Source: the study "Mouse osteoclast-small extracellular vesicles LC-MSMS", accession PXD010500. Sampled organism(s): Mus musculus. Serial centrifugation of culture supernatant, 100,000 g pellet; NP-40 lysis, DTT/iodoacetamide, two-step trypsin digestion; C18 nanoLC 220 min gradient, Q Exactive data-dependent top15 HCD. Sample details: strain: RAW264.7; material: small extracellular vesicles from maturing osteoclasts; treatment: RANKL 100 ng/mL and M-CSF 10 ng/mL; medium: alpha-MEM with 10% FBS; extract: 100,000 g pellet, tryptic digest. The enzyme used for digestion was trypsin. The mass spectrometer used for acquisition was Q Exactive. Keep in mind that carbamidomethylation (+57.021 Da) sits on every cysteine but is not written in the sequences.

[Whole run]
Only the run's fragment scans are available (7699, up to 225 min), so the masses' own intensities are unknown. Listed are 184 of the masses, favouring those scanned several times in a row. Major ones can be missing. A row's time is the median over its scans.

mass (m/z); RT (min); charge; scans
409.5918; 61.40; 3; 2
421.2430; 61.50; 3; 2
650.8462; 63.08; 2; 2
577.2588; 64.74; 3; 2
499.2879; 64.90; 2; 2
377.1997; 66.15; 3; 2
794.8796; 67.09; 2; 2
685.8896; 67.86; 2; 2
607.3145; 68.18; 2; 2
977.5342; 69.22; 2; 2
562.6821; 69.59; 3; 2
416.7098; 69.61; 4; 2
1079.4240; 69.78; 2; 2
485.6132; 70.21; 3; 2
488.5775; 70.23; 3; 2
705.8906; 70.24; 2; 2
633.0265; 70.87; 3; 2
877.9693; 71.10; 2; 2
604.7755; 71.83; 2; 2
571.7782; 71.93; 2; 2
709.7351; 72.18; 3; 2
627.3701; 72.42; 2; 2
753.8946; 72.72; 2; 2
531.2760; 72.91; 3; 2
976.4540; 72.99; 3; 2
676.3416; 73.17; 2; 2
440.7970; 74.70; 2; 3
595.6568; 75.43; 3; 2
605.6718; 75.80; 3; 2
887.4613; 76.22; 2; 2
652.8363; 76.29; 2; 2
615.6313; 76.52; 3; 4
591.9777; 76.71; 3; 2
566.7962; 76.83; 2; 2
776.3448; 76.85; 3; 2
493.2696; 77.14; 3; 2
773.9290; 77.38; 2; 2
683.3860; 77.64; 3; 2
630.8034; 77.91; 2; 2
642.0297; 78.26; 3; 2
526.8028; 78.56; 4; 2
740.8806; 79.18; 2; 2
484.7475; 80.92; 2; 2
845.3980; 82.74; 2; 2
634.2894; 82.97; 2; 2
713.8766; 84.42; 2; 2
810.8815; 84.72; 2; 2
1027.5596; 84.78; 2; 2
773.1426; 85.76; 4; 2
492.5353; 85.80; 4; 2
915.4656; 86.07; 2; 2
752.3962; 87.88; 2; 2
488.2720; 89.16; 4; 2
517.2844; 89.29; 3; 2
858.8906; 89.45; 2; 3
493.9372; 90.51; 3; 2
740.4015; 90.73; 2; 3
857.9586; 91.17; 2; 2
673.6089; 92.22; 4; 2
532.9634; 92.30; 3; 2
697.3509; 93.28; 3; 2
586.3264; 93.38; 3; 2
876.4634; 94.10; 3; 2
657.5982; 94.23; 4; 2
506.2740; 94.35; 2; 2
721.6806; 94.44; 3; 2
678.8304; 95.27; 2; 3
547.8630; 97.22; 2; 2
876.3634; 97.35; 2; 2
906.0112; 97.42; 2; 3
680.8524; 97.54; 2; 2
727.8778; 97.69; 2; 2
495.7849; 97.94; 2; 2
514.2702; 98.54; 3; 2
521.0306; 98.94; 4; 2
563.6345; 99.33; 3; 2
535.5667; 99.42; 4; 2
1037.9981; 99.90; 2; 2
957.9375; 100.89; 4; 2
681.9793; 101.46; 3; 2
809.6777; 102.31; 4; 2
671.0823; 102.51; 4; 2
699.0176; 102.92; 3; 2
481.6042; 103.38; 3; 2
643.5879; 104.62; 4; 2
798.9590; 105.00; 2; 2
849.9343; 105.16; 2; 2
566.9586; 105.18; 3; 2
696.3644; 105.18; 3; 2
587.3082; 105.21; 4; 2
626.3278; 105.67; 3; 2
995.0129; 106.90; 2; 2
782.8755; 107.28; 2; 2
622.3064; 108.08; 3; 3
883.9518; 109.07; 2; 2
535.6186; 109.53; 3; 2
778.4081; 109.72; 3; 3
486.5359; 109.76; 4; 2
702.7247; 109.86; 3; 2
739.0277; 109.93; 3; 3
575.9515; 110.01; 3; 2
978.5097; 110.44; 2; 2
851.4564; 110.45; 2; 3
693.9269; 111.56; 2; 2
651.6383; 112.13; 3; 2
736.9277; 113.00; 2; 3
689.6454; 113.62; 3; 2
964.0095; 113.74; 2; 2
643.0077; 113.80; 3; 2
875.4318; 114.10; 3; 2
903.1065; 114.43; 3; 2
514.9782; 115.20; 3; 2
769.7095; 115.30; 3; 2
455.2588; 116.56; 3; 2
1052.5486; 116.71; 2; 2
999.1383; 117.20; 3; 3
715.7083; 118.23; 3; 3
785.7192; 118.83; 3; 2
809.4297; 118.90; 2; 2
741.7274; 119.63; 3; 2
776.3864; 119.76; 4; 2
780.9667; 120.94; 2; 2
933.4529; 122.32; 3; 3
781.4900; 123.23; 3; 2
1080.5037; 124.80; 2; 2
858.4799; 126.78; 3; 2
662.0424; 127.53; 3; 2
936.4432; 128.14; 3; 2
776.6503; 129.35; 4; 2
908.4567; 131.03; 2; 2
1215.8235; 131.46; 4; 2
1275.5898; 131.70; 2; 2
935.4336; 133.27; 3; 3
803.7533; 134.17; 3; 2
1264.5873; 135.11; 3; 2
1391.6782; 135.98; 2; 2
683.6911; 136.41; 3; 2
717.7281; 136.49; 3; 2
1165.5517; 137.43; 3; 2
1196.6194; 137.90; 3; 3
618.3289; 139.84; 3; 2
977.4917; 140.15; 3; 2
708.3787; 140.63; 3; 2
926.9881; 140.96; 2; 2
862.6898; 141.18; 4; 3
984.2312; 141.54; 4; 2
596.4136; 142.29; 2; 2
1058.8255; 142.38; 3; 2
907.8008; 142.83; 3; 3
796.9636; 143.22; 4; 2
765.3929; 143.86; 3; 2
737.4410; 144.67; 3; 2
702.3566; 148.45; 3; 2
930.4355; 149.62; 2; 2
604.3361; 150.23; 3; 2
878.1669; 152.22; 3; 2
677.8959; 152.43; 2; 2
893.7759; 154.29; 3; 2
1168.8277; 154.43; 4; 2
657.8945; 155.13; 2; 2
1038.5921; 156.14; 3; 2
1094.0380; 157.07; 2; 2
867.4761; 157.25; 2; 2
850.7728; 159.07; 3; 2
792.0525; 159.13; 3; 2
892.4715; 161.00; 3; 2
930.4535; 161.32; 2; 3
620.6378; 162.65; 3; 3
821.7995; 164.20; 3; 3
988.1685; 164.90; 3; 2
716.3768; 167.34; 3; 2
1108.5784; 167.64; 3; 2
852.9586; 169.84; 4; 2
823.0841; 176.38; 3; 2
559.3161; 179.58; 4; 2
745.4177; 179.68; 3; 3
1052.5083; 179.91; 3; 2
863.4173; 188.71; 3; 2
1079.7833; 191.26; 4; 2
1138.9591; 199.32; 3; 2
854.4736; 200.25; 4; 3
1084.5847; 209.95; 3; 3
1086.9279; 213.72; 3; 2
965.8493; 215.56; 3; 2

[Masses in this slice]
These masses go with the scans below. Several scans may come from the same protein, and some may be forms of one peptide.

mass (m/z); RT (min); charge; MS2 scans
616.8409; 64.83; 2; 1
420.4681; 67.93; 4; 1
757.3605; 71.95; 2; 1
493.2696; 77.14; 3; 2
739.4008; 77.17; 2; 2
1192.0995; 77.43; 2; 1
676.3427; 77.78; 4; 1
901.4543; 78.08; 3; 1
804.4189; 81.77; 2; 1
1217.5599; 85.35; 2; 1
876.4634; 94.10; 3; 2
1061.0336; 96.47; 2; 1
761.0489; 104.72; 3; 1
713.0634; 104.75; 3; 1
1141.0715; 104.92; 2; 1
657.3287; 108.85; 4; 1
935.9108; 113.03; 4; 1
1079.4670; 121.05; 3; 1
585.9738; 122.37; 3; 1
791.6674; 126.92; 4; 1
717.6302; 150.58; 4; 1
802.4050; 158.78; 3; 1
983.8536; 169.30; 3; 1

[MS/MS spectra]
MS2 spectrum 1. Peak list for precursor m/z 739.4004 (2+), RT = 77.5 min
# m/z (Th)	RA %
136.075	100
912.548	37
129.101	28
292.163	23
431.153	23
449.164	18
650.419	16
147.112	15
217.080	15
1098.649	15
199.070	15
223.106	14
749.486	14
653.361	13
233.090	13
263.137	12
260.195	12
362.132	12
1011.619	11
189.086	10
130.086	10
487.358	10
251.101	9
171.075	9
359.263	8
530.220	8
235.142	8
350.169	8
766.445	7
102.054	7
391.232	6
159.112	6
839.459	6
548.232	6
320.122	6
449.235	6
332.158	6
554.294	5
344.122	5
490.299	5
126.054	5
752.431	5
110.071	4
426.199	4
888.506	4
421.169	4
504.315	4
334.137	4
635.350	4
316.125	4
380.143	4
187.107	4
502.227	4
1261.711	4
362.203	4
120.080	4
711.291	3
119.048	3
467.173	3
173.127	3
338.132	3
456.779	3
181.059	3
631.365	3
What each peak is: y1+ (147.112), y2+ (260.195), y3+ (359.263), y4+ (487.358), y5+ (650.419), y6+ (749.486), y7+ (912.548), y7++ (456.779), y8+ (1011.619), y9+ (1098.649), y10+ (1261.711), y10++ (631.365), b2+ (217.080), b3+ (380.143), b4+ (467.173), y1-H2O+ (129.101), y1-NH3+ (130.086), b2-H2O+ (199.070), b3-H2O+ (362.132), b4-H2O+ (449.164), b5-H2O+ (548.232), b6-H2O+ (711.291), a1+ (102.054), a2+ (189.086), SV-CO internal (159.112), SV internal (187.107), SY-CO internal (223.106), SY-H2O internal (233.090), VY-CO internal (235.142), SY internal (251.101), VY internal (263.137), YK internal (292.163), SYS-H2O internal (320.122), YSV-H2O internal (332.158), SYS internal (338.132), YSV internal (350.169), VYV internal (362.203), VYK internal (391.232), YVY internal (426.199), SVYV internal (449.235), VYKV internal (490.299), YKVL internal (504.315), YVYK internal (554.294), imm Y (136.075)
Proposed sequence: ESYSVYVYKVLK
Estimated confidence: 99%
Source protein: Histone H2B type 1-C/E/G (H2bc4, Q6ZWY9) (or a close relative)

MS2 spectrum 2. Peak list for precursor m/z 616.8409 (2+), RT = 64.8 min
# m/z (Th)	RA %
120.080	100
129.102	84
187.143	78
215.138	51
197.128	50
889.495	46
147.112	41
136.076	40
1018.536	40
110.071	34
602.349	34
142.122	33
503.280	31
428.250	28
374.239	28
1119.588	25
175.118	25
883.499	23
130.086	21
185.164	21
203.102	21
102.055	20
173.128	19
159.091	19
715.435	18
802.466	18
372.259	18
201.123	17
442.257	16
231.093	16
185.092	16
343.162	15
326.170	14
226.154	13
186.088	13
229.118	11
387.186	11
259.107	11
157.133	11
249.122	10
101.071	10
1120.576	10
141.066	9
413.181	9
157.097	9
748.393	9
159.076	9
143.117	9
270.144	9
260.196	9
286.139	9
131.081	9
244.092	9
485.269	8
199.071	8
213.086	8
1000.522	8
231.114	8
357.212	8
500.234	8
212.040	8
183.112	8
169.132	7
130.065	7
What each peak is: y1+ (147.112), y2+ (260.196), y3+ (374.239), y4+ (503.280), y5+ (602.349), y6+ (715.435), y7+ (802.466), y8+ (889.495), y9+ (1018.536), y10+ (1119.588), b2+ (215.138), y1-H2O+ (129.102), y1-NH3+ (130.086), y3-NH3+ (357.212), y4-H2O+ (485.269), y9-H2O+ (1000.522), b2-H2O+ (197.128), b3-H2O+ (326.170), b5-H2O+ (500.234), a2+ (187.143), VEN internal (343.162), imm E (102.055)
Proposed sequence: ITESSIVENLK
Estimated confidence: 99%
Source protein: Unconventional myosin-Ie (Myo1e, E9Q634)

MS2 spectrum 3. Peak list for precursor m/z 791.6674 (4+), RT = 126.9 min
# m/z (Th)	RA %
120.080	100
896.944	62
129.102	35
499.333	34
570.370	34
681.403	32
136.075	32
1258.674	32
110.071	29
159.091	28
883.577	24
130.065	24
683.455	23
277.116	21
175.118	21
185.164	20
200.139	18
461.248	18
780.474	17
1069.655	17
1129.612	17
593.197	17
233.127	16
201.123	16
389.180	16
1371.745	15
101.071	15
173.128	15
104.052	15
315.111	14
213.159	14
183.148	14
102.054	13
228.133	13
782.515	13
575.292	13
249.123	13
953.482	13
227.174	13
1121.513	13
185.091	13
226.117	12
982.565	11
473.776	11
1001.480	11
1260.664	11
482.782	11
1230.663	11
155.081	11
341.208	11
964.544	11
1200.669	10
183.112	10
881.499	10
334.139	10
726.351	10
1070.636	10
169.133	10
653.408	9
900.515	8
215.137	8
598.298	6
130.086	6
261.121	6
What each peak is: y4+ (499.333), y5+ (570.370), y6+ (683.455), y7+ (782.515), y8+ (883.577), y9+ (1069.655), y15++ (896.944), y15+++ (598.298), y16++ (953.482), b2+ (201.123), b6+ (681.403), b6++ (341.208), b7+ (780.474), b9+ (982.565), b11+ (1258.674), b12+ (1371.745), y1-H2O+ (129.102), y1-NH3+ (130.086), b2-H2O+ (183.112), b9-H2O+ (964.544), b9-H2O++ (482.782), a2+ (173.128), a6+ (653.408), PG internal (155.081), VI-CO internal (185.164), QV-CO internal (200.139), VI internal (213.159), PQ internal (226.117), QV internal (228.133), TF internal (249.123), FE internal (277.116), PGC internal (315.111), PGCYD internal (593.197), imm Q (101.071), imm E (102.054), imm M (104.052), imm F (120.080), imm Y (136.075), imm W (159.091)
Proposed sequence: SIRPQVVTTFELPGCYDMWTVIAPVRK
Estimated confidence: 99%
Source protein: Cleavage and polyadenylation specificity factor subunit 1 (Cpsf1, Q9EPU4)

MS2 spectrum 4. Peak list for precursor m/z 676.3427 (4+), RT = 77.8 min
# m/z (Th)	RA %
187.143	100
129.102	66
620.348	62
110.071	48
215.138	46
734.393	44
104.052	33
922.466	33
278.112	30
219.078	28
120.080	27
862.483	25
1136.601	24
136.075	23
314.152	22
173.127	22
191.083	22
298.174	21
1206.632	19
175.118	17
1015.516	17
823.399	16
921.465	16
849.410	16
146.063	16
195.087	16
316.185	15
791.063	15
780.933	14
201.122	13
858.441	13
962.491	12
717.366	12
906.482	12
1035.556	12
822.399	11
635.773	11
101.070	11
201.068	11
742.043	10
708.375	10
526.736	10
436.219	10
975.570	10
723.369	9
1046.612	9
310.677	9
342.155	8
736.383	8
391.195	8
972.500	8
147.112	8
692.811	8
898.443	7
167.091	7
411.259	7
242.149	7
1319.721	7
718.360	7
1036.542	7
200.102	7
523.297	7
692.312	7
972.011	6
What each peak is: y1+ (175.118), y4+ (523.297), y5+ (620.348), y5++ (310.677), y6+ (734.393), y7+ (862.483), y8+ (975.570), y9+ (1046.612), y10+ (1206.632), y11+ (1319.721), y14++ (780.933), y17++ (906.482), y18++ (972.011), y19++ (1015.516), y21+++ (742.043), y22+++ (791.063), b2+ (219.078), b13++ (635.773), b14++ (692.312), y6-NH3+ (717.366), b2-H2O+ (201.068), b3-H2O+ (314.152), a2+ (191.083), GH-CO internal (167.091), SI-CO internal (173.127), GH internal (195.087), SI internal (201.122), GAL internal (242.149), FGH internal (342.155), imm M (104.052), imm H (110.071), imm F (120.080), imm Y (136.075), b14++ M+1 (692.811)
Proposed sequence: MSIFGHSMGGHGALICALKNPGKYR
Estimated confidence: 99%
Source protein: S-formylglutathione hydrolase (Esd, Q9R0P3)
Apparently also in the isolation window: TLTIVDTGIGMTK (2+, m/z 675.37): y1+ (147.112), b2+ (215.138), b3+ (316.185), y4+ (436.219), y8+ (822.399), y9+ (921.465)

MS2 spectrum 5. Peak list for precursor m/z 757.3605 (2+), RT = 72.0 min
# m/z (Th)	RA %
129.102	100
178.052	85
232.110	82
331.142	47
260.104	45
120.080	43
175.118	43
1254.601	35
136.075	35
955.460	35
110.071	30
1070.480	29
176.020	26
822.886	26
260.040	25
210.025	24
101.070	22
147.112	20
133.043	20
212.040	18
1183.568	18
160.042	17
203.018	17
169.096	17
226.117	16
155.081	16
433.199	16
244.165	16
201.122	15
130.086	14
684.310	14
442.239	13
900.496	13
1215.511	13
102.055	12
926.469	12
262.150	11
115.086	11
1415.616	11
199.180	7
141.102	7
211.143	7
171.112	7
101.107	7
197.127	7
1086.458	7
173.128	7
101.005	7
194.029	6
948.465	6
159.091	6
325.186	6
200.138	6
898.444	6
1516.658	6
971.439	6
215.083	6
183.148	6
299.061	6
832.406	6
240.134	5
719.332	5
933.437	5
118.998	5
What each peak is: y1+ (175.118), y2+ (262.150), y5+ (684.310), y7+ (898.444), y8+ (955.460), y9+ (1070.480), y10+ (1183.568), y11+ (1254.601), b2+ (260.104), b3+ (331.142), a1+ (133.043), a2+ (232.110), imm Y (136.075)
Proposed sequence: CVALDGTIYCVSR
Estimated confidence: 99%
Source protein: Kelch repeat and BTB domain-containing protein 11 (Kbtbd11, Q8BNW9)

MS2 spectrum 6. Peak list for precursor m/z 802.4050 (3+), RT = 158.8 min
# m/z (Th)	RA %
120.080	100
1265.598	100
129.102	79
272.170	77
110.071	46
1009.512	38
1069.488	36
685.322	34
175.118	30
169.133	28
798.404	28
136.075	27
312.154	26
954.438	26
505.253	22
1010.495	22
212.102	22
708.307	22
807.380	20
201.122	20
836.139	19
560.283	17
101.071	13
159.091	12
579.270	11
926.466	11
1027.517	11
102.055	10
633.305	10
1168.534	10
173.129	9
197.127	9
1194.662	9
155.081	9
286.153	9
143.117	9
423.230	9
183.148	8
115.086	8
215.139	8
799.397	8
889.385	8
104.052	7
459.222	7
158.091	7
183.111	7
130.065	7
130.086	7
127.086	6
What each peak is: y1+ (175.118), y4+ (579.270), y5+ (708.307), y6+ (807.380), y7+ (954.438), y8+ (1069.488), y9+ (1168.534), y10+ (1265.598), y10++ (633.305), b4+ (423.230), b6+ (685.322), b7+ (798.404), b8+ (926.466), b9+ (1027.517), y1-NH3+ (158.091), b9-H2O+ (1009.512), b9-NH3+ (1010.495), b9-H2O++ (505.253), PV-CO internal (169.133), PV internal (197.127), TL internal (215.139), PVD internal (312.154), PVDF internal (459.222), imm Q (101.071), imm E (102.055), imm M (104.052), imm H (110.071), imm F (120.080)
Proposed sequence: AIHTFDLQTLPVDFVECLMR
Estimated confidence: 99%
Source protein: Formin-like protein 3 (Fmnl3, Q6ZPF4)

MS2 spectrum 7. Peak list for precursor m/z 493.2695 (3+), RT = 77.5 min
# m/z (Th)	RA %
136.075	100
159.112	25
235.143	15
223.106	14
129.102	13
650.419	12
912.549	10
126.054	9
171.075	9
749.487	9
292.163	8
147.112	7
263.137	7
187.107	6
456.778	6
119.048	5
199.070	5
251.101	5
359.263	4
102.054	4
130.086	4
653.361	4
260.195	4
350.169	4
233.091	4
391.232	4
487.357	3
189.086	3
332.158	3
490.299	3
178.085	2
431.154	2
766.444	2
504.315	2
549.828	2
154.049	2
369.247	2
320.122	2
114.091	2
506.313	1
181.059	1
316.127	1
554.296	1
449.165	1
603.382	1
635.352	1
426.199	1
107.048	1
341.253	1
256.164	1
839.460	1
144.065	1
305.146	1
The same neutral mass as scan 1, at another charge and at about the same time. Shared peaks include scan 1's y1+, y2+, y3+, y4+, y5+, y6+, y7+ and y7++.
What each peak is: y1+ (147.112), y2+ (260.195), y3+ (359.263), y4+ (487.357), y5+ (650.419), y6+ (749.487), y7+ (912.549), y7++ (456.778), y8++ (506.313), y9++ (549.828), y1-H2O+ (129.102), y1-NH3+ (130.086), y3-H2O+ (341.253), b2-H2O+ (199.070), b4-H2O+ (449.165), a1+ (102.054), a2+ (189.086), SV-CO internal (159.112), SV internal (187.107), SY-CO internal (223.106), SY-H2O internal (233.091), VY-CO internal (235.143), SY internal (251.101), VY internal (263.137), YK internal (292.163), YSV-H2O internal (332.158), YSV internal (350.169), VYK internal (391.232), YVY internal (426.199), VYKV internal (490.299), YKVL internal (504.315), YVYK internal (554.296), imm Y (136.075)
Proposed sequence: ESYSVYVYKVLK
Estimated confidence: 99%
Source protein: Histone H2B type 1-C/E/G (H2bc4, Q6ZWY9) (or a close relative)

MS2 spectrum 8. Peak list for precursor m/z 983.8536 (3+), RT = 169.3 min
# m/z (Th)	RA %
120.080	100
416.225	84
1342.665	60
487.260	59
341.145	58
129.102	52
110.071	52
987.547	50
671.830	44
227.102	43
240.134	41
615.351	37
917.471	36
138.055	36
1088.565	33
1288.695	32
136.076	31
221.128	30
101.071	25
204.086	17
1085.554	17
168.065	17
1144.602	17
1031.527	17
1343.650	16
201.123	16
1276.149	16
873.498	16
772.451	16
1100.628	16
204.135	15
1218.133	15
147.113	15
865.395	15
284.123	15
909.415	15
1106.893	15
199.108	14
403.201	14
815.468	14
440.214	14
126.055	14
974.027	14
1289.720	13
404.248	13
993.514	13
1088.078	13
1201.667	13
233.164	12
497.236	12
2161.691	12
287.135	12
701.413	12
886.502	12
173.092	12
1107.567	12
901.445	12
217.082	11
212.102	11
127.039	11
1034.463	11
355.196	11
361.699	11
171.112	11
What each peak is: y4+ (416.225), y5+ (487.260), y6+ (615.351), y8+ (815.468), y9+ (886.502), y10+ (987.547), y11+ (1100.628), y12+ (1201.667), y13+ (1288.695), y14++ (701.413), y18++ (917.471), y19++ (974.027), y20++ (1031.527), y21++ (1088.078), y22++ (1144.602), y23++ (1218.133), b2+ (171.112), b3-H2O+ (240.134), b6-H2O+ (497.236), imm F (120.080)
Proposed sequence: LGSAADFLLDISETDLSTLTASIKAPSGR
Estimated confidence: 99%
Source protein: Filamin-B (Flnb, Q80X90)

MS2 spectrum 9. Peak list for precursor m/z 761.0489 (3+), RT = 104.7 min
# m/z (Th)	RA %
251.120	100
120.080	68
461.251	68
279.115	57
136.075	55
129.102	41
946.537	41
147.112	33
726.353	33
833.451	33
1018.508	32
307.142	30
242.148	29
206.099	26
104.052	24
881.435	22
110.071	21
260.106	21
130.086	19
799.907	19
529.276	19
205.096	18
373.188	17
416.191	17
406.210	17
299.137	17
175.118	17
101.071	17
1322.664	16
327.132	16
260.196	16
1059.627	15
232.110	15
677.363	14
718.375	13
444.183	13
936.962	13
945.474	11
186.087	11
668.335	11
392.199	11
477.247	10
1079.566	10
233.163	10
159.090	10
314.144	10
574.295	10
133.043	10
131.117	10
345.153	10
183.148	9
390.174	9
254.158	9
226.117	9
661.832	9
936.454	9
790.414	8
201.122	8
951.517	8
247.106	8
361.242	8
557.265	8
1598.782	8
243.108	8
What each peak is: y1+ (147.112), y2+ (260.196), y3+ (361.242), y8+ (951.517), y9+ (1079.566), y11+ (1322.664), y11++ (661.832), y12++ (718.375), y13++ (799.907), y14++ (881.435), y15++ (945.474), b2+ (279.115), b3+ (392.199), y1-H2O+ (129.102), y1-NH3+ (130.086), y15-H2O++ (936.454), y15-NH3++ (936.962), a2+ (251.120), QG internal (186.087), LQ internal (242.148), YY-CO internal (299.137), YY internal (327.132), imm Q (101.071), imm M (104.052), imm F (120.080), imm Y (136.075)
Proposed sequence: MFLQYYLNEQGDRVYTLK
Estimated confidence: 99%
Source protein: H/ACA ribonucleoprotein complex subunit 3 (Nop10, Q9CQS2)
Apparently also in the isolation window: FGANAILGVSLAVCK (2+, m/z 760.42): b2+ (205.096), y2+ (307.142), b4+ (390.174), y3+ (406.210), y4+ (477.247), b6+ (574.295), y6+ (677.363), y8+ (833.451), y9+ (946.537)

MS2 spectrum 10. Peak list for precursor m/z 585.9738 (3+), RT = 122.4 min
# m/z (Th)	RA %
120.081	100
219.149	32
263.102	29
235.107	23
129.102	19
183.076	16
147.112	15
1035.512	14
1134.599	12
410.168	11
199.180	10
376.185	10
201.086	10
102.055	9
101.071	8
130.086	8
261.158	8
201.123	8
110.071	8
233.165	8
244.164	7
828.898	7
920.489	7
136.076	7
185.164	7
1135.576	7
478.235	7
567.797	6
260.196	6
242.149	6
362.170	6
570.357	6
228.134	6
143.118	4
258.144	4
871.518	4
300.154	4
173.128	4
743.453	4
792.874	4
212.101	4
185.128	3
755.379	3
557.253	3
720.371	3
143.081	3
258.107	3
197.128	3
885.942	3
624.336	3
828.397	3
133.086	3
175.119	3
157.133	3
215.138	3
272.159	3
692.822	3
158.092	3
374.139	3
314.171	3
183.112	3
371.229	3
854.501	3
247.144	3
What each peak is: y1+ (147.112), y4+ (478.235), y6+ (720.371), y8+ (920.489), y9+ (1035.512), y10++ (567.797), y11++ (624.336), y13++ (755.379), b2+ (247.144), b3+ (362.170), y1-H2O+ (129.102), y1-NH3+ (130.086), y2-H2O+ (258.144), a2+ (219.149), SI-CO internal (173.128), SI-H2O internal (183.112), SI internal (201.123), IN internal (228.134), FL-CO internal (233.165), FD-CO internal (235.107), FL internal (261.158), FD internal (263.102), DFL internal (376.185), FDF internal (410.168), imm E (102.055), imm F (120.081)
Proposed sequence: VFDFLVDSINKAMEK
Estimated confidence: 99%
Source protein: Unconventional myosin-Ie (Myo1e, E9Q634)

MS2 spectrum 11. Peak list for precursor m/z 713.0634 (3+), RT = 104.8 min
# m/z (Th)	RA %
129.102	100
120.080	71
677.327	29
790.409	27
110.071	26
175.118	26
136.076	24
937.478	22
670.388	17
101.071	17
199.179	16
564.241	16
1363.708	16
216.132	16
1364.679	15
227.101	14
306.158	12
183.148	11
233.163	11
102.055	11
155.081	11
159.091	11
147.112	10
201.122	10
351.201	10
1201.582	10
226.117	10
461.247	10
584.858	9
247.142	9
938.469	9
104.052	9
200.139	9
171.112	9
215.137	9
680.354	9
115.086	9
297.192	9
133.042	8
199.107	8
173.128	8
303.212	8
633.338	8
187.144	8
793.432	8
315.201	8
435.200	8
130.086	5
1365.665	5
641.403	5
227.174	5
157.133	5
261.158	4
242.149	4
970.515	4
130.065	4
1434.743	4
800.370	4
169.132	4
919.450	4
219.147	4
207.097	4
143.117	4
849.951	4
What each peak is: y1+ (175.118), y2+ (306.158), y3+ (435.200), y4+ (564.241), y5+ (677.327), y6+ (790.409), y7+ (937.478), b2+ (216.132), b3+ (315.201), b2-NH3+ (199.107), b3-H2O+ (297.192), imm E (102.055), imm M (104.052), imm F (120.080)
Proposed sequence: SKVFIKAPESLFLLEEMR
Estimated confidence: 99%
Source protein: Unconventional myosin-Ie (Myo1e, E9Q634)

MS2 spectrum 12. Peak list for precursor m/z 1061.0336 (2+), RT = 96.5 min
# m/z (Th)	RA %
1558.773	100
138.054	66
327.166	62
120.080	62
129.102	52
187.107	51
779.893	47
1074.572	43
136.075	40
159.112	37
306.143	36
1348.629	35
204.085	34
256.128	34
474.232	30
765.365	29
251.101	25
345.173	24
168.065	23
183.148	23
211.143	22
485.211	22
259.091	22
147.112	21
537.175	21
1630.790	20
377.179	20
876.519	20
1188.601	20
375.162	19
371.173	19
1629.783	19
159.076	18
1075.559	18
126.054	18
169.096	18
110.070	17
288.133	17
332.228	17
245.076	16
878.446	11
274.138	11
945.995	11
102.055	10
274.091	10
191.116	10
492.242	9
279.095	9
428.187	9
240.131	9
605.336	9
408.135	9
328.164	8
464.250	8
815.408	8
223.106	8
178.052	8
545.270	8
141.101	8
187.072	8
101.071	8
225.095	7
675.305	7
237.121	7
What each peak is: y1+ (147.112), y3+ (332.228), y5+ (605.336), y6+ (765.365), y7+ (878.446), y9+ (1074.572), y10+ (1188.601), y11+ (1348.629), y13+ (1558.773), y13++ (779.893), y14++ (815.408), b2+ (187.107), b3+ (274.138), b4+ (345.173), b5+ (492.242), y1-H2O+ (129.102), b2-H2O+ (169.096), b3-H2O+ (256.128), b4-H2O+ (327.166), b5-H2O+ (474.232), b6-H2O+ (545.270), a2+ (159.112), a5+ (464.250), SA internal (159.076), PI-CO internal (183.148), PI internal (211.143), SAF-H2O internal (288.133), SAF internal (306.143), PIC internal (371.173), SAFA internal (377.179), PICN internal (485.211), imm F (120.080)
Proposed sequence: SVSAFAPICNPVLCSWGKK
Estimated confidence: 99%
Source protein: S-formylglutathione hydrolase (Esd, Q9R0P3)

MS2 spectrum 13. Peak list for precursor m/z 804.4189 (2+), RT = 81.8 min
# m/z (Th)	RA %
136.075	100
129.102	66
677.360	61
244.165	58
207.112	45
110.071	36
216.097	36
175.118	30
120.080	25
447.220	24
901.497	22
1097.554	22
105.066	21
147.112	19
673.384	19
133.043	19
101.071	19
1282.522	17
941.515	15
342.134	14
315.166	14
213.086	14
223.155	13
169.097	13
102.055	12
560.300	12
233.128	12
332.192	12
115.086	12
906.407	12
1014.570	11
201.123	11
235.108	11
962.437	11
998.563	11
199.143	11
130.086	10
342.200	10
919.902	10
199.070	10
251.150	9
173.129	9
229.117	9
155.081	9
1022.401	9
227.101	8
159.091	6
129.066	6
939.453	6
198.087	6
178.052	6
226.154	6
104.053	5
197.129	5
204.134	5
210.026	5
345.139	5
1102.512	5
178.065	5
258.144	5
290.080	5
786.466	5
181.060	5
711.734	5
What each peak is: y1+ (147.112), y2+ (204.134), y3+ (332.192), y4+ (447.220), y5+ (560.300), y6+ (673.384), y7+ (786.466), y8+ (901.497), y9+ (1014.570), b2+ (235.108), y1-H2O+ (129.102), y1-NH3+ (130.086), y3-NH3+ (315.166), a2+ (207.112), IDI internal (342.200), imm Q (101.071), imm Y (136.075)
Proposed sequence: AYSGSQIDILIDQGK
Estimated confidence: 99%
Source protein: S-formylglutathione hydrolase (Esd, Q9R0P3)

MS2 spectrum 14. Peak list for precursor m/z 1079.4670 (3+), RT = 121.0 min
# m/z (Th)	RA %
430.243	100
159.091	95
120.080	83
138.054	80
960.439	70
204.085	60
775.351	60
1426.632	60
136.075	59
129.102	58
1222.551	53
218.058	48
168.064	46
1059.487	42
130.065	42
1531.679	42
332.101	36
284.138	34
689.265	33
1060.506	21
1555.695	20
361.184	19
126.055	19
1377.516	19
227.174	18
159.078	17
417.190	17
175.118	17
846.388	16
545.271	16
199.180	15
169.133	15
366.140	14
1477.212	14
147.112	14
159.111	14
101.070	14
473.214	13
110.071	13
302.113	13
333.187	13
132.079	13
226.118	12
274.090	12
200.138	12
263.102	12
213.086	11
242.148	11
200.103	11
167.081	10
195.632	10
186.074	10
What each peak is: y1+ (147.112), y2+ (333.187), y3+ (430.243), y4+ (545.271), y6+ (775.351), y7+ (846.388), y8+ (960.439), y9+ (1059.487), y10+ (1222.551), y12+ (1426.632), b2+ (218.058), b3+ (332.101), b12+ (1377.516), b12++ (689.265), y1-H2O+ (129.102), DP internal (213.086), DF internal (263.102), PW internal (284.138), WD internal (302.113), imm F (120.080), imm Y (136.075), imm W (159.091)
Proposed sequence: GCNIKGEDDSWDFGTGAGFYVNATEDPWK
Estimated confidence: 90%
Source protein: S-formylglutathione hydrolase (Esd, Q9R0P3)

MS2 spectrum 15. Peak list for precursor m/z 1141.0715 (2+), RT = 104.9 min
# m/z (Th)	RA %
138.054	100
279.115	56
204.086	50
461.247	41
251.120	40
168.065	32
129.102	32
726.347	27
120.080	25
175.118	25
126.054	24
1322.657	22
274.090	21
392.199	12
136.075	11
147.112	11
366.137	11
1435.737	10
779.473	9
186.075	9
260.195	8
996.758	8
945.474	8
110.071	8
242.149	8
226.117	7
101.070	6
The same neutral mass as scan 9, at another charge and at about the same time. The peaks in common include that scan's b2+, b3+, y1+, y2+, y11+ and y15++.
What each peak is: y1+ (147.112), y2+ (260.195), y6+ (779.473), y11+ (1322.657), y12+ (1435.737), y15++ (945.474), b2+ (279.115), b3+ (392.199), y1-H2O+ (129.102), a2+ (251.120), imm Q (101.070), imm F (120.080), imm Y (136.075)
Proposed sequence: MFLQYYLNEQGDRVYTLK
Estimated confidence: 90%
Source protein: H/ACA ribonucleoprotein complex subunit 3 (Nop10, Q9CQS2)

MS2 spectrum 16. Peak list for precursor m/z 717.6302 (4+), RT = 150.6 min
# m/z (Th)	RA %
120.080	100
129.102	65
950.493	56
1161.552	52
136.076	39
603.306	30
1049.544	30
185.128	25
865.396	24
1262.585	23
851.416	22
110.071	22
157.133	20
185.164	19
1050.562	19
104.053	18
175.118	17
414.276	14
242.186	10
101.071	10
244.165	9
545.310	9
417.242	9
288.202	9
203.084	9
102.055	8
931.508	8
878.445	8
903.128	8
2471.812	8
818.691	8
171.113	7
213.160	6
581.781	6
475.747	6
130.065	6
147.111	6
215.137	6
What each peak is: y1+ (175.118), y2+ (288.202), y3+ (417.242), y5+ (603.306), y7+ (865.396), y10+ (1161.552), y11+ (1262.585), b2+ (185.128), b8+ (851.416), b9+ (950.493), b9++ (475.747), b10+ (1049.544), a2+ (157.133), VL-CO internal (185.164), AM internal (203.084), VL internal (213.160), LT internal (215.137), LK internal (242.186), imm Q (101.071), imm E (102.055), imm M (104.053), imm H (110.071), imm F (120.080)
Proposed sequence: ALTGHLEEVVLAMLKTPAQFDADELR
Estimated confidence: 90%
Source protein: Annexin A1 (Anxa1, P10107)

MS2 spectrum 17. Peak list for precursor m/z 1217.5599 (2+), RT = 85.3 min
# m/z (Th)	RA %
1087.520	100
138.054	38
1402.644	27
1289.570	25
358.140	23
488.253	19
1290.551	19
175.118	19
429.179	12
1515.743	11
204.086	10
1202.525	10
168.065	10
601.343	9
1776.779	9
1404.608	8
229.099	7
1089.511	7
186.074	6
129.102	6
What each peak is: y1+ (175.118), y4+ (488.253), y9+ (1087.520), y11+ (1289.570), y13+ (1515.743), PM internal (229.099), PME internal (358.140), PMEA internal (429.179)
Proposed sequence: GATPMEACTIISDPTCQIAQNR
Estimated confidence: 90%
Source protein: Transmembrane glycoprotein NMB (Gpnmb, Q99P91)

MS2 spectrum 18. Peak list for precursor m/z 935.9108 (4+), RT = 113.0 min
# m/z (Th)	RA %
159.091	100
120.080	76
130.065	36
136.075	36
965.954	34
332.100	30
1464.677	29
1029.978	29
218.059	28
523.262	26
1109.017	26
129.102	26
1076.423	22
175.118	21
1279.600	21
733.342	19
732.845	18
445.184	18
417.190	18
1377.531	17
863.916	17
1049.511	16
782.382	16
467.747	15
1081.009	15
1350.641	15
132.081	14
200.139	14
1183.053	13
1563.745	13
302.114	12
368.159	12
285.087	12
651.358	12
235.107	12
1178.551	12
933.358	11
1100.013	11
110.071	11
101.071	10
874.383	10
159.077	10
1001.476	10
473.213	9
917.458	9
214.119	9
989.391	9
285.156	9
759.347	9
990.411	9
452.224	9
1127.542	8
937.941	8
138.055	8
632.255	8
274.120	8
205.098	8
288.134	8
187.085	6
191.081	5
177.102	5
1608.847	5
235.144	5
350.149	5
Against scan 14, the neutral mass is about 504.23 Da heavier. Recurring here: scan 14's b2+, b3+ and b12+. Moved by the same mass: scan 14's y1+ to 651.358 (y5+ here), y4+ to 1049.511 (y8+ here), y6+ to 1279.600 (y10+ here), y7+ to 1350.641 (y11+ here), y8+ to 1464.677 (y12+ here).
What each peak is: y1+ (175.118), y3+ (452.224), y4+ (523.262), y5+ (651.358), y7++ (467.747), y8+ (1049.511), y9+ (1178.551), y10+ (1279.600), y11+ (1350.641), y12+ (1464.677), y12++ (732.845), y13+ (1563.745), y13++ (782.382), y14++ (863.916), y16++ (965.954), y17++ (1001.476), y18++ (1029.978), y20++ (1109.017), b2+ (218.059), b3+ (332.100), b4+ (445.184), b7+ (759.347), b8+ (874.383), b9+ (989.391), b10+ (1076.423), b12+ (1377.531), y7-NH3+ (917.458), y20-H2O++ (1100.013), a4+ (417.190), GT internal (159.077), FG-CO internal (177.102), KA internal (200.139), FG internal (205.098), VN internal (214.119), SW internal (274.120), VNA internal (285.156), WD internal (302.114), GFY internal (368.159), imm F (120.080), imm Y (136.075), imm W (159.091), y12++ M+1 (733.342)
Proposed sequence: GCNIKGEDDSWDFGTGAGFYVNATEDPWKANYR
Estimated confidence: 99%
Source protein: S-formylglutathione hydrolase (Esd, Q9R0P3)

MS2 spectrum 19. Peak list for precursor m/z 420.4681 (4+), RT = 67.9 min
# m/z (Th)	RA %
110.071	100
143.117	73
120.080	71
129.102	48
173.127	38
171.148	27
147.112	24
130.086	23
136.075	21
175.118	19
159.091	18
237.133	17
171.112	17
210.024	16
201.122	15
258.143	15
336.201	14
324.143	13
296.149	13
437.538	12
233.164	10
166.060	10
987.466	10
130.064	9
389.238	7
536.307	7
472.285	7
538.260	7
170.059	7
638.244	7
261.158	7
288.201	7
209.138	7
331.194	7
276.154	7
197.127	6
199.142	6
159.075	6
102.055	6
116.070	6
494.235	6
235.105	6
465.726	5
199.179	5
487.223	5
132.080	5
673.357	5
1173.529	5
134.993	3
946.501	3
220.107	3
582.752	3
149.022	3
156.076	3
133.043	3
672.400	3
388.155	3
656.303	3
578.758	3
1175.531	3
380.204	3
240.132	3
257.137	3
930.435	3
What each peak is: y1+ (147.112), y2+ (276.154), y3+ (389.238), y4+ (536.307), y5+ (673.357), y7+ (930.435), y7++ (465.726), y8+ (987.466), y8++ (494.235), y9+ (1173.529), y10+++ (437.538), b2+ (171.112), y1-H2O+ (129.102), y1-NH3+ (130.086), y2-H2O+ (258.143), y9-NH3++ (578.758), a2+ (143.117), VV-CO internal (171.148), VV internal (199.142), VH-CO internal (209.138), FL-CO internal (233.164), VH internal (237.133), FL internal (261.158), HW-CO internal (296.149), HW internal (324.143), VVH internal (336.201), imm E (102.055), imm H (110.071), imm F (120.080), imm C(cam) (133.043), imm W (159.091)
Proposed sequence: AVVVHWGPCHFLEK
Estimated confidence: 99%
Source protein: Signal peptide peptidase-like 2A (Sppl2a, Q9JJF9)

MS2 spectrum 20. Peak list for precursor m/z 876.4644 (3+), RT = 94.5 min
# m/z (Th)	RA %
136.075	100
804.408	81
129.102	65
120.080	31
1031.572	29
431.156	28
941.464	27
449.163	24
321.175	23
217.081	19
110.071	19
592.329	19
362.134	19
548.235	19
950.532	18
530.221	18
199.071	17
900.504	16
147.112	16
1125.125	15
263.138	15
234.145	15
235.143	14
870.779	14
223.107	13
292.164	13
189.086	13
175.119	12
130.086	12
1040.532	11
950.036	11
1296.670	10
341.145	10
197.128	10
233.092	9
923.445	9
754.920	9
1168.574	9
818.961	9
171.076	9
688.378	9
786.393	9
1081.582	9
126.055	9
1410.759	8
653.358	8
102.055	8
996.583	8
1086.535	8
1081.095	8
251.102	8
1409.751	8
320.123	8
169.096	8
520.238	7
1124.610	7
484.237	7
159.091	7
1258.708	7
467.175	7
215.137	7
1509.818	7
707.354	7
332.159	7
Compared with scan 7, the neutral mass is about 1149.58 Da heavier. Recurring here: that scan's y1+. Moved by the same mass, divided by the ion's charge: that scan's y2+ to 1409.751 (y13+ here), y7++ to 1031.572 (y18++ here), y8++ to 1081.095 (y19++ here), y9++ to 1124.610 (y20++ here).
What each peak is: y1+ (147.112), y2+ (234.145), y3+ (321.175), y6+ (592.329), y7+ (707.354), y8+ (804.408), y9+ (941.464), y10+ (1040.532), y11+ (1168.574), y12+ (1296.670), y13+ (1409.751), y14++ (754.920), y15++ (818.961), y16++ (900.504), y17++ (950.036), y18++ (1031.572), y19++ (1081.095), y20++ (1124.610), b2+ (217.081), b4+ (467.175), y1-H2O+ (129.102), y1-NH3+ (130.086), y8-H2O+ (786.393), y9-H2O+ (923.445), b2-H2O+ (199.071), b3-H2O+ (362.134), b4-H2O+ (449.163), b5-H2O+ (548.235), a1+ (102.055), a2+ (189.086), p-NH3+++ (870.779), SY-CO internal (223.107), SY-H2O internal (233.092), VY-CO internal (235.143), SY internal (251.102), VY internal (263.138), YK internal (292.164), PDTGI internal (484.237), imm H (110.071), imm Y (136.075), y17++ M+1 (950.532), y13+ M+1 (1410.759)
Proposed sequence: ESYSVYVYKVLKQVHPDTGISSK
Estimated confidence: 99%
Source protein: Histone H2B type 1-C/E/G (H2bc4, Q6ZWY9) (or a close relative)

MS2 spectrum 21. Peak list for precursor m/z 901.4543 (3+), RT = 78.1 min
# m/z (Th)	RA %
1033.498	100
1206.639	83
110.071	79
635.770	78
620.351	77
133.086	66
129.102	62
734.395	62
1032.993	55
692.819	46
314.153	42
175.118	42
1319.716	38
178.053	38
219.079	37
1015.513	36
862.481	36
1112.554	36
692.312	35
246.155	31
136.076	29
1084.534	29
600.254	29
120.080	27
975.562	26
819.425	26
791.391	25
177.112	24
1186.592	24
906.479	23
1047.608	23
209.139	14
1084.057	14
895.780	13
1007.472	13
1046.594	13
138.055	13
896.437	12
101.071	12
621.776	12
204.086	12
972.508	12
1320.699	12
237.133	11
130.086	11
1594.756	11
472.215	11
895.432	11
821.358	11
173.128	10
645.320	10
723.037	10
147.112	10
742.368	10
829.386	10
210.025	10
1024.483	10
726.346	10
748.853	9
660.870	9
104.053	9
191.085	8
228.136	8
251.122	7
The same neutral mass as scan 4, in a different charge state and at about the same time. Shared peaks include that scan's y6+, y7+, y8+, y9+, y10+, y11+, y17++ and y19++.
What each peak is: y1+ (175.118), y5+ (620.351), y6+ (734.395), y7+ (862.481), y8+ (975.562), y9+ (1046.594), y10+ (1206.639), y11+ (1319.716), y17++ (906.479), y19++ (1015.513), y20++ (1084.057), y21++ (1112.554), b2+ (219.079), b12++ (600.254), b13++ (635.770), b14++ (692.312), b15++ (748.853), b3-H2O+ (314.153), b20-H2O++ (1032.993), b20-NH3++ (1033.498), a2+ (191.085), p-H2O+++ (895.432), p-NH3+++ (895.780), imm M (104.053), imm H (110.071), imm F (120.080), imm Y (136.076), b14++ M+1 (692.819)
Proposed sequence: MSIFGHSMGGHGALICALKNPGKYR
Estimated confidence: 99%
Source protein: S-formylglutathione hydrolase (Esd, Q9R0P3)

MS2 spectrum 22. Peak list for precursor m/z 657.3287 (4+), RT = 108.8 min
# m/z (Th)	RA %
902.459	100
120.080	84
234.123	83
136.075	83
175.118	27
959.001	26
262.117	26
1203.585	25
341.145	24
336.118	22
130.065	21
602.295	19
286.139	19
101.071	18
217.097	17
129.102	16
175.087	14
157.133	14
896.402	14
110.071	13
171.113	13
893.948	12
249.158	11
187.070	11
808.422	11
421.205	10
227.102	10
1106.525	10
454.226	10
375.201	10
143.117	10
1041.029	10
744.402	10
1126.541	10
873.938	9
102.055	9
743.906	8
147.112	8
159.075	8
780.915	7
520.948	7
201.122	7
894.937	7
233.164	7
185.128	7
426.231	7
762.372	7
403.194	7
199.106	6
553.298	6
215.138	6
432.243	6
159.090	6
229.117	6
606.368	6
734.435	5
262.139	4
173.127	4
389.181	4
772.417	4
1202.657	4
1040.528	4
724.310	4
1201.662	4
What each peak is: y1+ (175.118), y5+ (606.368), y6+ (734.435), y10+ (1201.662), y12++ (743.906), y13++ (808.422), y14++ (873.938), y15++ (902.459), y16++ (959.001), y17++ (1040.528), y19++ (1126.541), b2+ (262.117), b3+ (375.201), y15-NH3++ (893.948), a2+ (234.123), IG-CO internal (143.117), IG internal (171.113), PE-CO internal (199.106), PE internal (227.102), IGD internal (286.139), GDY internal (336.118), imm Q (101.071), imm E (102.055), imm F (120.080), imm Y (136.075), y12++ M+1 (744.402), y10+ M+1 (1202.657)
Proposed sequence: NFIGDYIGMEERPELQQFVGKR
Estimated confidence: 90%
Source protein: Unconventional myosin-Ie (Myo1e, E9Q634)

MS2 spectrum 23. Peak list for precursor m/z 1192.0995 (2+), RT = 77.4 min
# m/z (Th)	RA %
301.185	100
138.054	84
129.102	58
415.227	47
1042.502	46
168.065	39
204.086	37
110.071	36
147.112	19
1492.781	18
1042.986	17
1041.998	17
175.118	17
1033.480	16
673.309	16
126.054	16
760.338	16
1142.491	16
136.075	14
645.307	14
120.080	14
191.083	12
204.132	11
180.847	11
What each peak is: y1+ (147.112), y2+ (204.132), y3+ (301.185), y4+ (415.227), y15+ (1492.781), b6+ (673.309), b7+ (760.338), b11+ (1142.491), b20++ (1041.998), y1-H2O+ (129.102), b20-NH3++ (1033.480), a2+ (191.083), imm H (110.071), imm F (120.080)
Proposed sequence: MSIFGHSMGGHGALICALKNPGK
Estimated confidence: 90%
Source protein: S-formylglutathione hydrolase (Esd, Q9R0P3)

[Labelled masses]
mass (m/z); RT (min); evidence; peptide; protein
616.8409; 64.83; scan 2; ITESSIVENLK; Myo1e
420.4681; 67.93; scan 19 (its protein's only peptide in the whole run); AVVVHWGPCHFLEK; Sppl2a (rests on one peptide)
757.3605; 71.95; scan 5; CVALDGTIYCVSR; Kbtbd11
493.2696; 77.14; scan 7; ESYSVYVYKVLK; H2bc4 (or a close relative)
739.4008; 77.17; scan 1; ESYSVYVYKVLK; H2bc4 (or a close relative)
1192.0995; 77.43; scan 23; MSIFGHSMGGHGALICALKNPGK; Esd
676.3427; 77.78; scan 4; MSIFGHSMGGHGALICALKNPGKYR; Esd
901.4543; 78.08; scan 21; MSIFGHSMGGHGALICALKNPGKYR; Esd
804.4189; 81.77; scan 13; AYSGSQIDILIDQGK; Esd
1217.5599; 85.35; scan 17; GATPMEACTIISDPTCQIAQNR; Gpnmb
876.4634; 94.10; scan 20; ESYSVYVYKVLKQVHPDTGISSK; H2bc4 (or a close relative)
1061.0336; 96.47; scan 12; SVSAFAPICNPVLCSWGKK; Esd
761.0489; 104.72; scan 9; MFLQYYLNEQGDRVYTLK; Nop10
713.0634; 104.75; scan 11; SKVFIKAPESLFLLEEMR; Myo1e
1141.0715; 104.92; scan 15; MFLQYYLNEQGDRVYTLK; Nop10
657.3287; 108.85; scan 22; NFIGDYIGMEERPELQQFVGKR; Myo1e
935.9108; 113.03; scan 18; GCNIKGEDDSWDFGTGAGFYVNATEDPWKANYR; Esd
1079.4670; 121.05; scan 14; GCNIKGEDDSWDFGTGAGFYVNATEDPWK; Esd
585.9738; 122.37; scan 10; VFDFLVDSINKAMEK; Myo1e
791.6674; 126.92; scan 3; SIRPQVVTTFELPGCYDMWTVIAPVRK; Cpsf1
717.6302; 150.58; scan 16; ALTGHLEEVVLAMLKTPAQFDADELR; Anxa1
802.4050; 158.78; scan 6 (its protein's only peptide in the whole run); AIHTFDLQTLPVDFVECLMR; Fmnl3 (rests on one peptide)
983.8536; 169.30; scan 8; LGSAADFLLDISETDLSTLTASIKAPSGR; Flnb

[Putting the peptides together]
- Scans 1, 7 and 20: 2 peptides of Histone H2B type 1-C/E/G (H2bc4, Q6ZWY9). These scans cover residues 36-58 of its 126 residues. Each could also come from a close relative.
- Scans 2, 10, 11 and 22: 4 peptides of Unconventional myosin-Ie (Myo1e, E9Q634). These scans cover residues 30-40, 363-377, 674-691 and 740-761 of its 1107 residues.
- Scans 4, 12, 13, 14, 18, 21 and 23: 6 peptides of S-formylglutathione hydrolase (Esd, Q9R0P3). These scans cover residues 87-119, 143-186 and 210-224 of its 282 residues.